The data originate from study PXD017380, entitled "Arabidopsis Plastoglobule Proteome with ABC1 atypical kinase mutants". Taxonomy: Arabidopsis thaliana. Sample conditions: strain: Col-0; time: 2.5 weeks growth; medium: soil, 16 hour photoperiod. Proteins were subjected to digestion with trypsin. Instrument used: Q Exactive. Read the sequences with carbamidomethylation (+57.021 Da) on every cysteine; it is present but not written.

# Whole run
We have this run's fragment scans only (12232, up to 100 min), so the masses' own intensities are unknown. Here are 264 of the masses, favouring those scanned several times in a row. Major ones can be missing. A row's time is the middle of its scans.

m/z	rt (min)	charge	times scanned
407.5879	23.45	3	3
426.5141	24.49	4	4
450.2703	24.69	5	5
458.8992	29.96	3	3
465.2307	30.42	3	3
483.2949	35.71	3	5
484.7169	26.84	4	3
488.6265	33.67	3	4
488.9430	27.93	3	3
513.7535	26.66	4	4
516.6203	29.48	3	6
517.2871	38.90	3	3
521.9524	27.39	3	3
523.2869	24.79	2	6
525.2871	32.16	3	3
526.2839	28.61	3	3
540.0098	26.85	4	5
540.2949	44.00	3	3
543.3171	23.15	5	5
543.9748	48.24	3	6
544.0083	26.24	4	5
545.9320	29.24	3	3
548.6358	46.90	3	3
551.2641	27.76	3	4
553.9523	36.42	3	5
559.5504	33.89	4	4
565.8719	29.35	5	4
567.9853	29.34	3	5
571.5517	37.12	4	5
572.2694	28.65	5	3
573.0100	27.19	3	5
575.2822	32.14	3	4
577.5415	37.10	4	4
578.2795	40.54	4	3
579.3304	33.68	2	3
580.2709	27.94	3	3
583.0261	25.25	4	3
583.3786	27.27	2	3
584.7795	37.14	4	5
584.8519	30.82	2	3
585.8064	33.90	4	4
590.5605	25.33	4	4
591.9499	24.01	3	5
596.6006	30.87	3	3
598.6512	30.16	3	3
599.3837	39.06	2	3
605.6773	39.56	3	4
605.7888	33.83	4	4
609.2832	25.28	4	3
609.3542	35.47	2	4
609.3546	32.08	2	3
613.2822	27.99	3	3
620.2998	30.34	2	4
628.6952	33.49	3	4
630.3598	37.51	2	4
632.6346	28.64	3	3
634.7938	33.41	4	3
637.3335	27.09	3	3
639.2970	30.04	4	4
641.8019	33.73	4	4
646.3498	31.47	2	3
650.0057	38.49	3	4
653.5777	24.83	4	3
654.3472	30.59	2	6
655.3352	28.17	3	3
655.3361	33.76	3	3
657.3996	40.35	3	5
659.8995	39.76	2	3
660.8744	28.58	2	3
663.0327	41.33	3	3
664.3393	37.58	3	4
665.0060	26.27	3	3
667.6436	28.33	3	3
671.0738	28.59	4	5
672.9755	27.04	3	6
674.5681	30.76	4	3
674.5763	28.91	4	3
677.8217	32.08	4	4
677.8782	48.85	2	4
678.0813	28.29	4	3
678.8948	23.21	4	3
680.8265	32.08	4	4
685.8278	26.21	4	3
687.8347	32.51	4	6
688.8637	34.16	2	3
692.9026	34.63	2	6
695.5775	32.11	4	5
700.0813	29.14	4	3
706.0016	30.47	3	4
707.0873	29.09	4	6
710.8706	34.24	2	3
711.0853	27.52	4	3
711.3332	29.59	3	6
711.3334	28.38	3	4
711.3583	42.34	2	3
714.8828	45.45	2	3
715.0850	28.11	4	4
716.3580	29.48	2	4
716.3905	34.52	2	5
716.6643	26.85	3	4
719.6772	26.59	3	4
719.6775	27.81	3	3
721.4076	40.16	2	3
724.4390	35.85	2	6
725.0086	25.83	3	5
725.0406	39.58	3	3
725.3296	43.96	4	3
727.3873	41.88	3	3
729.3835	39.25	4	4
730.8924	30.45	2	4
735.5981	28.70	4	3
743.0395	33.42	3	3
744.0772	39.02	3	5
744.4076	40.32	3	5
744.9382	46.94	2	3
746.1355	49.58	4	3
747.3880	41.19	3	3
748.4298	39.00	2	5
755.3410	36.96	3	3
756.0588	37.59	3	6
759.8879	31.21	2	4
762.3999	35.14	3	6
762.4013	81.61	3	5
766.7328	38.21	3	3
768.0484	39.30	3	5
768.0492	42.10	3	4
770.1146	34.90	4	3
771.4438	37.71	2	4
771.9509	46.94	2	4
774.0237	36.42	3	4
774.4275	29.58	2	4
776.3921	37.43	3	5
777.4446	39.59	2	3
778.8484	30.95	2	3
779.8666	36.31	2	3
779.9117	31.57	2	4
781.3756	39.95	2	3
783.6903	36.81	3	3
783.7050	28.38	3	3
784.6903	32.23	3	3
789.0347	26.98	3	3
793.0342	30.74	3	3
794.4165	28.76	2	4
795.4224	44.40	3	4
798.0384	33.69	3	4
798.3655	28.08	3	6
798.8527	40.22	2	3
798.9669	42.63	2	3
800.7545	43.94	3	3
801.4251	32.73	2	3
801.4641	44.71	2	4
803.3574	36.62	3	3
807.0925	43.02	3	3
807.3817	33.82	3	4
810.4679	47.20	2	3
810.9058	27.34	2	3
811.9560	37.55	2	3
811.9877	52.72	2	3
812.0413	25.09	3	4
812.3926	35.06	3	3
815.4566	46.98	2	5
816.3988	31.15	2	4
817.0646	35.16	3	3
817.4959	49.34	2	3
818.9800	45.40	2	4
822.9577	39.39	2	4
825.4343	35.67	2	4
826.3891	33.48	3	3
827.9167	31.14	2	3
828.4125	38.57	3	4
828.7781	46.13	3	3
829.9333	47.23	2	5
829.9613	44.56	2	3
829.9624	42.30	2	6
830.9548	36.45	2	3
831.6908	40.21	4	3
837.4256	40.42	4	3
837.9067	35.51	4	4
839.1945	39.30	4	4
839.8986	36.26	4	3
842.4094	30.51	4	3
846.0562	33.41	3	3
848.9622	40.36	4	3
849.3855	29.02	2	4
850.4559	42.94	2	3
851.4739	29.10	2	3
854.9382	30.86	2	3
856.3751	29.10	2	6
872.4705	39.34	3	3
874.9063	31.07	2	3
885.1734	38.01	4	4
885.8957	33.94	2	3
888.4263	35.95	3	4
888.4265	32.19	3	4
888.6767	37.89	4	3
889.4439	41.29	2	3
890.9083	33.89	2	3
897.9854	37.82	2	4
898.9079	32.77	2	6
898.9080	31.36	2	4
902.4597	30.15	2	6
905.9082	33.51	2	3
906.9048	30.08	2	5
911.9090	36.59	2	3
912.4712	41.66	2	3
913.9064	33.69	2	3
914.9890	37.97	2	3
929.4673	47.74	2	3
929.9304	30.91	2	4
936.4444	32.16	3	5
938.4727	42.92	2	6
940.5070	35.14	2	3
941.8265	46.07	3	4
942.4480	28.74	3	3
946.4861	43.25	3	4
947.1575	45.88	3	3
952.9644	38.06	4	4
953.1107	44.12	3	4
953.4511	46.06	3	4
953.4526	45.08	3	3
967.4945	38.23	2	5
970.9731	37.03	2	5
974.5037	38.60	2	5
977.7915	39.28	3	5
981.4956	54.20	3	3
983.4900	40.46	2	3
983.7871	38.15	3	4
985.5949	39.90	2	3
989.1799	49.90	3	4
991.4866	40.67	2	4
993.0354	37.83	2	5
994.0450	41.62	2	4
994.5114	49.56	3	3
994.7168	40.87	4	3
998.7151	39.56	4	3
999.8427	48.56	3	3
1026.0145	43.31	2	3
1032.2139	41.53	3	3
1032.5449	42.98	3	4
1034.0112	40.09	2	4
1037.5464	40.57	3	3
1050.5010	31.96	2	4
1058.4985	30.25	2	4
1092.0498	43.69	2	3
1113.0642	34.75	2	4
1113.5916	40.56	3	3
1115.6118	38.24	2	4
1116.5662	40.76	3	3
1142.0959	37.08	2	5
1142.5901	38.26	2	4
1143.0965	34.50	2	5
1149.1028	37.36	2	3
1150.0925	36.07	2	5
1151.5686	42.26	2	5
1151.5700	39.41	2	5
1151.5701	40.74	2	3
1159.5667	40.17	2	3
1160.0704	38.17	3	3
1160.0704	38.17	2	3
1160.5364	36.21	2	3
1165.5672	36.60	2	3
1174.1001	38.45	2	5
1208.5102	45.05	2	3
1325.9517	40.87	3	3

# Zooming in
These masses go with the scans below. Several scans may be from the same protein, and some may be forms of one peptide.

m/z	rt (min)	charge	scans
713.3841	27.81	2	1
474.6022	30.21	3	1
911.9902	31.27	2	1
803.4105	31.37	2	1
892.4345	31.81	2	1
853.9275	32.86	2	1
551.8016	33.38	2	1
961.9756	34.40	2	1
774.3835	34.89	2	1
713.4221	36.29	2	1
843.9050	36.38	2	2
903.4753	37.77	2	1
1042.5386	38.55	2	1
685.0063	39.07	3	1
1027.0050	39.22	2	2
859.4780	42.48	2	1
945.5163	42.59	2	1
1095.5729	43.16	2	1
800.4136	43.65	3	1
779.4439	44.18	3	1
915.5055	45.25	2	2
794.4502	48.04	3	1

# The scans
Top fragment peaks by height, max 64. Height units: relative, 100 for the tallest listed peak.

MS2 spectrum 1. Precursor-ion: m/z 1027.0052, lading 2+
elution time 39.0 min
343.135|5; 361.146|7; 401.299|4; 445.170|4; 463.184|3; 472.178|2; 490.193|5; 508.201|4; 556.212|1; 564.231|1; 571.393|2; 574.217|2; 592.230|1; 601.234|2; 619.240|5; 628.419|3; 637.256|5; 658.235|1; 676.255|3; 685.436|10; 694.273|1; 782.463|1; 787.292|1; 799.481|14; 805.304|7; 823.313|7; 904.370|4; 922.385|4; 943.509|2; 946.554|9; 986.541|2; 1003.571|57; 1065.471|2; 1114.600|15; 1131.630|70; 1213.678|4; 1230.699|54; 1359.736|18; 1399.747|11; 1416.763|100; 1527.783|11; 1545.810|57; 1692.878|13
Call: SGDTFEGEVQGFNGGGLLIR (99%)
Peak labels: 463.18 is internal FEGE | 490.19 is b5-H2O | 508.20 is b5 | 571.39 is y5 | 619.24 is b6-H2O | 628.42 is y6 | 637.26 is b6 | 676.26 is b7-H2O | 685.44 is y7 | 694.27 is b7 | 782.46 is y8-NH3 | 799.48 is y8 | 805.30 is b8-H2O | 823.31 is b8 | 904.37 is b9-H2O | 922.39 is b9 | 946.55 is y9 | 986.54 is y10-NH3 | 1003.57 is y10 | 1114.60 is y11-NH3 | 1131.63 is y11 | 1213.68 is y12-NH3 | 1230.70 is y12 | 1359.74 is y13 | 1399.75 is y14-NH3 | 1416.76 is y14 | 1527.78 is y15-H2O | 1545.81 is y15 | 1692.88 is y16

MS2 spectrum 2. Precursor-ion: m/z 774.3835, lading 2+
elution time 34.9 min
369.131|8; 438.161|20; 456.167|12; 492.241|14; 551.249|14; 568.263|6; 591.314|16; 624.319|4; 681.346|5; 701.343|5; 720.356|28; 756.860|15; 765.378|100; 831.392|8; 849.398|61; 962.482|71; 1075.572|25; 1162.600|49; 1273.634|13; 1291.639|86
Call: QQESLLEEVSETR (99%)
Peak labels: 492.24 is y4 | 591.31 is y5 | 701.34 is y12-H2O++ | 720.36 is y6 | 765.38 is prec-H2O++ | 831.39 is y7-H2O | 849.40 is y7 | 962.48 is y8 | 1075.57 is y9 | 1162.60 is y10 | 1273.63 is y11-H2O | 1291.64 is y11

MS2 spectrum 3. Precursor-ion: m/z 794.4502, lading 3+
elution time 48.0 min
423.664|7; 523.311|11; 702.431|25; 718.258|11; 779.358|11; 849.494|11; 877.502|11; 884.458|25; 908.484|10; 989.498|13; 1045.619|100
Call: LVM(ox)VGAPAEPLELPVFPLIFGR (60%) or another sequence or form (40%)
Peak labels: 523.31 is y9++ | 702.43 is y6 | 849.49 is y7 | 884.46 is b9 | 1045.62 is y9

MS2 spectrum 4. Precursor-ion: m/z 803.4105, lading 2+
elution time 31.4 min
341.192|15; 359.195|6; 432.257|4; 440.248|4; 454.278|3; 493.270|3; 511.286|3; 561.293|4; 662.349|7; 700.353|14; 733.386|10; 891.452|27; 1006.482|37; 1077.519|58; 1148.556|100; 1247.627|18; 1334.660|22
Call: ASLSVAADSAATESLGR (99%)
Peak labels: 359.20 is b4 | 432.26 is y4 | 440.25 is b5-H2O | 511.29 is b6-H2O | 662.35 is y6 | 733.39 is y7 | 891.45 is y9 | 1006.48 is y10 | 1077.52 is y11 | 1148.56 is y12 | 1247.63 is y13 | 1334.66 is y14

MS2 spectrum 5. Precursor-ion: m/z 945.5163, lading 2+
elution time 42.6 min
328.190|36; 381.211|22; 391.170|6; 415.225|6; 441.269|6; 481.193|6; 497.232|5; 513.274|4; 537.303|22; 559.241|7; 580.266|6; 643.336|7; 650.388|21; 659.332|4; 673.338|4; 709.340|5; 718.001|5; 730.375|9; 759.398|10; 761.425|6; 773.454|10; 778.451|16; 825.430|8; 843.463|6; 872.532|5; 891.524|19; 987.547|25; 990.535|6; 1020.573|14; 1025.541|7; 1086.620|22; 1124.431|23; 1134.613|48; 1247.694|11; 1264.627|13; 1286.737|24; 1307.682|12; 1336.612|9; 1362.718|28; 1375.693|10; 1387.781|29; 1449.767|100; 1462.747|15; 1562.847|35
Call: LDVLSDLNEIQLGVAYK (99%)
Peak labels: 328.19 is b3 | 381.21 is y3 | 441.27 is b4 | 537.30 is y5 | 643.34 is b6 | 650.39 is y6 | 761.43 is y7-NH3 | 778.45 is y7 | 891.52 is y8 | 1020.57 is y9 | 1134.61 is y10 | 1247.69 is y11 | 1362.72 is y12 | 1449.77 is y13 | 1562.85 is y14

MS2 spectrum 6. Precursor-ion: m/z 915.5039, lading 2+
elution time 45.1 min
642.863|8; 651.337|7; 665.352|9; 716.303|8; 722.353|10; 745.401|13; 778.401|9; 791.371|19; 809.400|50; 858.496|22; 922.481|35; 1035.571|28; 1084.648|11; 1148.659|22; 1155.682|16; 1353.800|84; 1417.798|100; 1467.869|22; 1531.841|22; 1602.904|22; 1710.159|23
Call: NLANPTALLLSGVMM(ox)LR (50%) or NLANPTALLLSGVM(ox)MLR (45%)
Peak labels (top candidate): 665.35 is y5 | 745.40 is y7-CH4SO | 809.40 is y7 | 858.50 is y16++ | 922.48 is y8 | 1035.57 is y9 | 1148.66 is y10 | 1353.80 is y13-CH4SO | 1417.80 is y13 | 1531.84 is y14

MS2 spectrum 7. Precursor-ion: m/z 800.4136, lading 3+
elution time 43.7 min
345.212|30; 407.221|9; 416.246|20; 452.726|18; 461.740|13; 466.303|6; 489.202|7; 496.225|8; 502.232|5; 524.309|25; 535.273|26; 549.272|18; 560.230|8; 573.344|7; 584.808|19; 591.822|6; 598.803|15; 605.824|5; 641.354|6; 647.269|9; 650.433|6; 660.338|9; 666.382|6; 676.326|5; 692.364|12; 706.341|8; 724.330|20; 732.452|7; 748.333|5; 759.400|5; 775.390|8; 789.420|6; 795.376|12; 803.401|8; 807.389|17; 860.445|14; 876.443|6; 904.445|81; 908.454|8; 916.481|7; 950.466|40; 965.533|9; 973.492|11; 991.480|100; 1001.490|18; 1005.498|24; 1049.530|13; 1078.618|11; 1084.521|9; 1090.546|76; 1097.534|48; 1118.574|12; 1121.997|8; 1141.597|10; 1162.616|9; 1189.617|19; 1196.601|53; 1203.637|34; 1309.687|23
Call: FPSDKDLFFVLVSPDFEAPTK (99%)
Peak labels: 345.21 is y3 | 416.25 is y4 | 452.73 is y8++ | 489.20 is internal PDFE | 549.27 is b9++ | 598.80 is b10++ | 692.36 is y6 | 803.40 is b7 | 807.39 is y7 | 904.45 is y8 | 950.47 is b8 | 991.48 is y9 | 1090.55 is y10 | 1097.53 is b9 | 1196.60 is b10 | 1203.64 is y11 | 1309.69 is b11

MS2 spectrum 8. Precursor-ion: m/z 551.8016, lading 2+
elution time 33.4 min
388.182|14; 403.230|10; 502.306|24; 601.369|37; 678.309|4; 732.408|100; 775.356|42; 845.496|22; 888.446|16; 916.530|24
Call: GEAIMVVIDR (99%)
Peak labels: 403.23 is y3 | 502.31 is y4 | 601.37 is y5 | 732.41 is y6 | 845.50 is y7 | 916.53 is y8

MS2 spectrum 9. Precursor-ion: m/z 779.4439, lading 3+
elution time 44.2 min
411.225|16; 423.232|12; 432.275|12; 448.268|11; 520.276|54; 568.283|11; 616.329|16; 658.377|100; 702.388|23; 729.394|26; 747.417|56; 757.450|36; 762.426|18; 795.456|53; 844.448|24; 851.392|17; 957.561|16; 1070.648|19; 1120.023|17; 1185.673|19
Call: FTQVTGLPPPLDLSLVPELATK (90%)
Peak labels: 411.23 is internal PELA | 432.28 is y4 | 520.28 is internal PPPLD | 658.38 is y6 | 729.39 is b7-H2O | 747.42 is b7 | 757.45 is y7 | 795.46 is y15++ | 844.45 is b8 | 957.56 is y9 | 1070.65 is y10 | 1185.67 is y11

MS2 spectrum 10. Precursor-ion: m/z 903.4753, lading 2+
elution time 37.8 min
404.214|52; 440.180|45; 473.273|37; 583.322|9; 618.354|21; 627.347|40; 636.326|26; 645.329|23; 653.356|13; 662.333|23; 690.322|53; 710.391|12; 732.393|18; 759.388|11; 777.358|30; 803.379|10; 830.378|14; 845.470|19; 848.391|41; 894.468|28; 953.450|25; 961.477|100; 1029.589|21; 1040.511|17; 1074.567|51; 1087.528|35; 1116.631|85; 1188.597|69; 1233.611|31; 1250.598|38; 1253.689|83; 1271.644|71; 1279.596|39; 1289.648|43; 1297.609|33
Call: (pyro)-QAEQIHSAIINTIAEGK (99%)
Peak labels: 404.21 is y4 | 440.18 is b4 | 618.35 is y6 | 627.35 is y12++ | 636.33 is b12-H2O++ | 645.33 is b12++ | 690.32 is b6 | 732.39 is y7 | 777.36 is b7 | 830.38 is b8-H2O | 845.47 is y8 | 848.39 is b8 | 894.47 is prec-H2O++ | 961.48 is b9 | 1029.59 is y10 | 1074.57 is b10 | 1116.63 is y11 | 1188.60 is b11 | 1253.69 is y12 | 1271.64 is b12-H2O | 1289.65 is b12

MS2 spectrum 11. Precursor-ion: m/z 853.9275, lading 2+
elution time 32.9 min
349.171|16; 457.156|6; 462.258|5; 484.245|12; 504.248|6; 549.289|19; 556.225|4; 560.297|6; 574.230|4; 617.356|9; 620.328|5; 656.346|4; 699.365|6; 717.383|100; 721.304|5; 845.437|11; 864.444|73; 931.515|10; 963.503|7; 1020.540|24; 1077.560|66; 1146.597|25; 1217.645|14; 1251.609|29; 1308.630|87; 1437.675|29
Call: AVVEGCAGVFPASIDSK (98%)
Peak labels: 349.17 is y3 | 462.26 is y4 | 484.25 is internal PASID | 549.29 is y5 | 620.33 is y6 | 699.37 is y7-H2O | 717.38 is y7 | 864.44 is y8 | 1020.54 is y10 | 1251.61 is y12 | 1308.63 is y13 | 1437.68 is y14

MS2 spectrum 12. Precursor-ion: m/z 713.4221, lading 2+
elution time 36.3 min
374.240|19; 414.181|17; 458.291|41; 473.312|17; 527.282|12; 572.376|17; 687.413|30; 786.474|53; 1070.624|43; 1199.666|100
Call: IIEGNIVDVVNIK (99%)
Peak labels: 374.24 is y3 | 473.31 is y4 | 527.28 is b5 | 572.38 is y5 | 687.41 is y6 | 786.47 is y7 | 1070.62 is y10 | 1199.67 is y11

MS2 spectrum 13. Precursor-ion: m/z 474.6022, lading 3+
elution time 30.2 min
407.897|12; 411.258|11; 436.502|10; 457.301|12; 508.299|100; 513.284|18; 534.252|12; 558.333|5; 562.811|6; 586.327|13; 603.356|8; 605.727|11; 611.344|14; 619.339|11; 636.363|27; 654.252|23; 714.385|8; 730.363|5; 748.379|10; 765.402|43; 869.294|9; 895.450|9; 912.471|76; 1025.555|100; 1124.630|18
Call: VTPVLFEQPVHR (99%)
Peak labels: 407.90 is y10+++ | 508.30 is y4 | 513.28 is y8++ | 562.81 is y9++ | 586.33 is internal PVLFE | 611.34 is y10++ | 619.34 is y5-NH3 | 636.36 is y5 | 714.39 is internal PVLFEQ | 748.38 is y6-NH3 | 765.40 is y6 | 895.45 is y7-NH3 | 912.47 is y7 | 1025.56 is y8 | 1124.63 is y9

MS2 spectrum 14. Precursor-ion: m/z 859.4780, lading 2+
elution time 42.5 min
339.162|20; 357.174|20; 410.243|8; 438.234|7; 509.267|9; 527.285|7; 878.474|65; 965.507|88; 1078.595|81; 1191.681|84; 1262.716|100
Call: ELNVALLSPFTIASSR (90%)
Peak labels: 357.17 is b3 | 438.23 is b4-H2O | 527.29 is b5 | 878.47 is y8 | 965.51 is y9 | 1078.60 is y10 | 1191.68 is y11 | 1262.72 is y12

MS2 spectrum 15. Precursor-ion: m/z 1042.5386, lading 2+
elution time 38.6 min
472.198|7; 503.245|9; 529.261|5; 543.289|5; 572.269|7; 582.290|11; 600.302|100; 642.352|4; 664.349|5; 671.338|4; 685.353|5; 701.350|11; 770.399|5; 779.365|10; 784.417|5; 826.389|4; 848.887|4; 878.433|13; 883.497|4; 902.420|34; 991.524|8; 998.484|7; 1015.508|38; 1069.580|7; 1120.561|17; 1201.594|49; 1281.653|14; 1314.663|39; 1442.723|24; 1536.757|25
Call: VVSQDLQLWLSNTPPSDGK (99%)
Peak labels: 503.25 is y5 | 529.26 is b5 | 582.29 is y6-H2O | 600.30 is y6 | 642.35 is b6 | 701.35 is y7 | 770.40 is b7 | 883.50 is b8 | 902.42 is y9 | 998.48 is y10-NH3 | 1015.51 is y10 | 1069.58 is b9 | 1201.59 is y11 | 1314.66 is y12 | 1442.72 is y13

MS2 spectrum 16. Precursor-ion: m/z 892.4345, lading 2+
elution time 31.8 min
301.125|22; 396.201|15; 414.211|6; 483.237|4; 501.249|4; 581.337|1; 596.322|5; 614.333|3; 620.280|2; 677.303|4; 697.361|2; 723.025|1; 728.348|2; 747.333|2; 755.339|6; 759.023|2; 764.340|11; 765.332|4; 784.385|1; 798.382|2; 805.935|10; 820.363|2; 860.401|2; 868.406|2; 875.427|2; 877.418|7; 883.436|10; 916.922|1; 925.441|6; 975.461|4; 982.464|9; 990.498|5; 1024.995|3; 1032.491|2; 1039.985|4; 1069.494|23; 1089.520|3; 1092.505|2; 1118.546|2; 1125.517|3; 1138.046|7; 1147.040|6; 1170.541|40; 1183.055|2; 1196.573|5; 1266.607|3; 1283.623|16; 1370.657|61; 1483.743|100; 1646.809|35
Call: HYLSLTSGGLGAYSDSR (99%)
Peak labels: 301.13 is b2 | 396.20 is b3-H2O | 414.21 is b3 | 483.24 is b4-H2O | 501.25 is b4 | 596.32 is b5-H2O | 614.33 is b5 | 697.36 is b6-H2O | 755.34 is y7 | 868.41 is y8 | 883.44 is prec-H2O++ | 925.44 is y9 | 982.46 is y10 | 1069.49 is y11 | 1170.54 is y12 | 1266.61 is y13-NH3 | 1283.62 is y13 | 1370.66 is y14 | 1483.74 is y15 | 1646.81 is y16

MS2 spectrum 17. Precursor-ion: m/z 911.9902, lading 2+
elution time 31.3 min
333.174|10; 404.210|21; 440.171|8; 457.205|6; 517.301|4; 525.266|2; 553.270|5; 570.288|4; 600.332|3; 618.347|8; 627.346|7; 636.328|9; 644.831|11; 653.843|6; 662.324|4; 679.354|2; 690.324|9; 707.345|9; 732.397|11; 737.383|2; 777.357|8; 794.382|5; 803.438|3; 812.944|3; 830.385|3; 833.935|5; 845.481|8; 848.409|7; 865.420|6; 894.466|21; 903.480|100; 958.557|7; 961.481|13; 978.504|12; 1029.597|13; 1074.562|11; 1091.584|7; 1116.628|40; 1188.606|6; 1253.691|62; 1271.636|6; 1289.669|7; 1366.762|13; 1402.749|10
Against scan 10, the neutral mass is about 17.03 Da heavier. Recurring here: that scan's y4, y6, y7, y8, y10, y11, y12 and y12++. Moved by the same mass: scan 10's b4 to 457.21, b6 to 707.35, b7 to 794.38, b8 to 865.42, b9 to 978.50.
Call: QAEQIHSAIINTIAEGK (99%)
Peak labels: 333.17 is y3 | 404.21 is y4 | 457.21 is b4 | 517.30 is y5 | 553.27 is b5-NH3 | 570.29 is b5 | 600.33 is y6-H2O | 618.35 is y6 | 627.35 is y12++ | 644.83 is b12-H2O++ | 653.84 is b12++ | 679.35 is a6 | 690.32 is b6-NH3 | 707.35 is b6 | 732.40 is y7 | 737.38 is b14-NH3++ | 777.36 is b7-NH3 | 794.38 is b7 | 803.44 is y15-H2O++ | 845.48 is y8 | 865.42 is b8 | 903.48 is prec-NH3++ | 958.56 is y9 | 961.48 is b9-NH3 | 978.50 is b9 | 1029.60 is y10 | 1074.56 is b10-NH3 | 1091.58 is b10 | 1116.63 is y11 | 1188.61 is b11-NH3 | 1253.69 is y12 | 1289.67 is b12-NH3 | 1366.76 is y13 | 1402.75 is b13-NH3

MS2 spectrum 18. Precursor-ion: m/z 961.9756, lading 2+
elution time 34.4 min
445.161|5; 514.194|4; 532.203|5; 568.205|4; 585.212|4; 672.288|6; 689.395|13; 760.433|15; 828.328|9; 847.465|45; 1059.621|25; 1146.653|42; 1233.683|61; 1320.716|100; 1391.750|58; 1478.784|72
Call: NSDQSASSSVLSASNSLLR (99%)
Peak labels: 514.19 is b5-H2O | 532.20 is b5 | 689.40 is y6 | 760.43 is y7 | 847.47 is y8 | 1059.62 is y10 | 1146.65 is y11 | 1233.68 is y12 | 1320.72 is y13 | 1391.75 is y14 | 1478.78 is y15

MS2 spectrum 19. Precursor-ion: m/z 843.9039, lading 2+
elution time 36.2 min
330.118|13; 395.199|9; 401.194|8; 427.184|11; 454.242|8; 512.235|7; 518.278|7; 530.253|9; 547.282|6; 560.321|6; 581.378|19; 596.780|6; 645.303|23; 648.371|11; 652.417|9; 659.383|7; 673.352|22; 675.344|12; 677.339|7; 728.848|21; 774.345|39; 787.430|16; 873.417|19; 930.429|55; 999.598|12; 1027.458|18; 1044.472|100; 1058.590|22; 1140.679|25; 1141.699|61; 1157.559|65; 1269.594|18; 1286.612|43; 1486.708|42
Call: SLAEELNGVESYGYR (99%)
Peak labels: 395.20 is y3 | 512.24 is b5-H2O | 530.25 is b5 | 645.30 is y5 | 774.35 is y6 | 873.42 is y7 | 930.43 is y8 | 1027.46 is y9-NH3 | 1044.47 is y9 | 1157.56 is y10 | 1269.59 is y11-NH3 | 1286.61 is y11 | 1486.71 is y13

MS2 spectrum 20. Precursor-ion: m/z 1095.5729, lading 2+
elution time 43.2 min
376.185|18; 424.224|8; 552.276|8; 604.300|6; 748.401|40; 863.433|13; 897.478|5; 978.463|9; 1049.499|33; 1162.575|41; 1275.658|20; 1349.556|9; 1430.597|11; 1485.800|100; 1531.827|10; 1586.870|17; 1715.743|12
Call: FIDLDTPLLLADDPVQGGYK (99%)
Peak labels: 376.19 is b3 | 424.22 is y4 | 552.28 is y5 | 604.30 is b5 | 748.40 is y7 | 863.43 is y8 | 897.48 is b8-H2O | 978.46 is y9 | 1049.50 is y10 | 1162.58 is y11 | 1275.66 is y12 | 1485.80 is y14 | 1586.87 is y15

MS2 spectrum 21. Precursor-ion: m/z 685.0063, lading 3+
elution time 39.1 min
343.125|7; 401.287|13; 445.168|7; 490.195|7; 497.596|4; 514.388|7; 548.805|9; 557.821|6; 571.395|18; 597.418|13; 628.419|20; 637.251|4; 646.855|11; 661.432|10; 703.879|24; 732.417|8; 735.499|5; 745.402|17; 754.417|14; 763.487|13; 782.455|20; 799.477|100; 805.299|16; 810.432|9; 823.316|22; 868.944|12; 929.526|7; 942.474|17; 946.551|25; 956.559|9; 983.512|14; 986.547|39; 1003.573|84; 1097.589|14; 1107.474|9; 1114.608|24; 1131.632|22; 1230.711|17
Same neutral mass as scan 1, in a different charge state and at about the same time. Shared peaks include that scan's b8, y5, y6, y8, y9, y10, y11 and y12.
Call: SGDTFEGEVQGFNGGGLLIR (90%)
Peak labels: 343.13 is b4-H2O | 401.29 is y3 | 490.20 is b5-H2O | 571.40 is y5 | 628.42 is y6 | 637.25 is b6 | 782.46 is y8-NH3 | 799.48 is y8 | 805.30 is b8-H2O | 823.32 is b8 | 929.53 is y9-NH3 | 946.55 is y9 | 986.55 is y10-NH3 | 1003.57 is y10 | 1107.47 is b11 | 1114.61 is y11-NH3 | 1131.63 is y11 | 1230.71 is y12

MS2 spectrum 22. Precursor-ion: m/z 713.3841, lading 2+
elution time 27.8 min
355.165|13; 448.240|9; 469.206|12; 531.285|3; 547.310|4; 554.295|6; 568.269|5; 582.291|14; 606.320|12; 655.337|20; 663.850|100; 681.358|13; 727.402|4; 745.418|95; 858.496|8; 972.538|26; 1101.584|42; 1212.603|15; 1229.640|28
Call: VPQENIPTVTAEK (99%)
Peak labels: 355.17 is internal PQE | 448.24 is y4 | 469.21 is internal PQEN | 547.31 is y5 | 568.27 is b5 | 582.29 is internal PQENI | 606.32 is y11-H2O++ | 655.34 is y12-NH3++ | 663.85 is y12++ | 681.36 is b6 | 727.40 is y7-H2O | 745.42 is y7 | 858.50 is y8 | 972.54 is y9 | 1101.58 is y10 | 1212.60 is y11-NH3 | 1229.64 is y11

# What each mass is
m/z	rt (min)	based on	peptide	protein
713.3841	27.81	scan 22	VPQENIPTVTAEK	AT3g04650/F7O18_13 (Q9SR09)
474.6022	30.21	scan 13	VTPVLFEQPVHR	Dipeptide epimerase (Q9LJQ4)
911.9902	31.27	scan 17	QAEQIHSAIINTIAEGK	IDH5 (or a close relative)
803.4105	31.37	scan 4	ASLSVAADSAATESLGR	PURA
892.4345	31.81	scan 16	HYLSLTSGGLGAYSDSR	GGAT1 (or a close relative)
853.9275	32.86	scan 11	AVVEGCAGVFPASIDSK	a variant or close relative of At2g45300
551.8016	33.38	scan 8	GEAIMVVIDR	RAF1.1
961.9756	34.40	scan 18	NSDQSASSSVLSASNSLLR	SRRP1
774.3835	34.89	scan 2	QQESLLEEVSETR	At3g28270
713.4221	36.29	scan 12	IIEGNIVDVVNIK	Dipeptide epimerase (Q9LJQ4)
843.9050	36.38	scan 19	SLAEELNGVESYGYR	FAD dependent oxidoreductase domain-containing protein (A0A654GEX8)
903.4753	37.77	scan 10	(pyro)-QAEQIHSAIINTIAEGK	IDH5 (or a close relative)
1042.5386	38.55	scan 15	VVSQDLQLWLSNTPPSDGK	SRRP1
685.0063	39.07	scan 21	SGDTFEGEVQGFNGGGLLIR	SRRP1
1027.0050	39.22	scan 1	SGDTFEGEVQGFNGGGLLIR	SRRP1
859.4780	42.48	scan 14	ELNVALLSPFTIASSR	Dipeptide epimerase (Q9LJQ4)
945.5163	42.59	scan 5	LDVLSDLNEIQLGVAYK	PURA
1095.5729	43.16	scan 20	FIDLDTPLLLADDPVQGGYK	Dipeptide epimerase (Q9LJQ4)
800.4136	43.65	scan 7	FPSDKDLFFVLVSPDFEAPTK	HSK
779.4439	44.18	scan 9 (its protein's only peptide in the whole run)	FTQVTGLPPPLDLSLVPELATK	FAD/NAD(P)-binding oxidoreductase family protein (A0A5S9WQ23) (rests on one peptide)
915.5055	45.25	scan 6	NLANPTALLLSGVMM(ox)LR (site uncertain)	IDH5 (or a close relative)
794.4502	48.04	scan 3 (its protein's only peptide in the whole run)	LVM(ox)VGAPAEPLELPVFPLIFGR (uncertain)	CAD7, if the peptide is right (rests on one peptide)

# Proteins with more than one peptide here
- Scans 1, 15, 18 and 21: 3 peptides of AT3g23700/MYM9_3 (SRRP1, Q9LK47). These scans cover residues 65-83, 106-125 and 337-355 of its 392 residues.
- Scans 4 and 5: 2 peptides of Adenylosuccinate synthetase, chloroplastic (PURA, Q96529). These scans cover residues 45-61 and 397-413 of its 490 residues.
- Scans 6, 10 and 17: 2 peptides of Isocitrate dehydrogenase [NAD] catalytic subunit 5, mitochondrial (IDH5, Q945K7). These scans cover residues 312-328 and 335-351 of its 374 residues. Each could also come from a close relative.
- Scans 12, 13, 14 and 20: 4 peptides of Dipeptide epimerase (Q9LJQ4). These scans cover residues 55-70, 262-273, 309-321 and 371-390 of its 415 residues.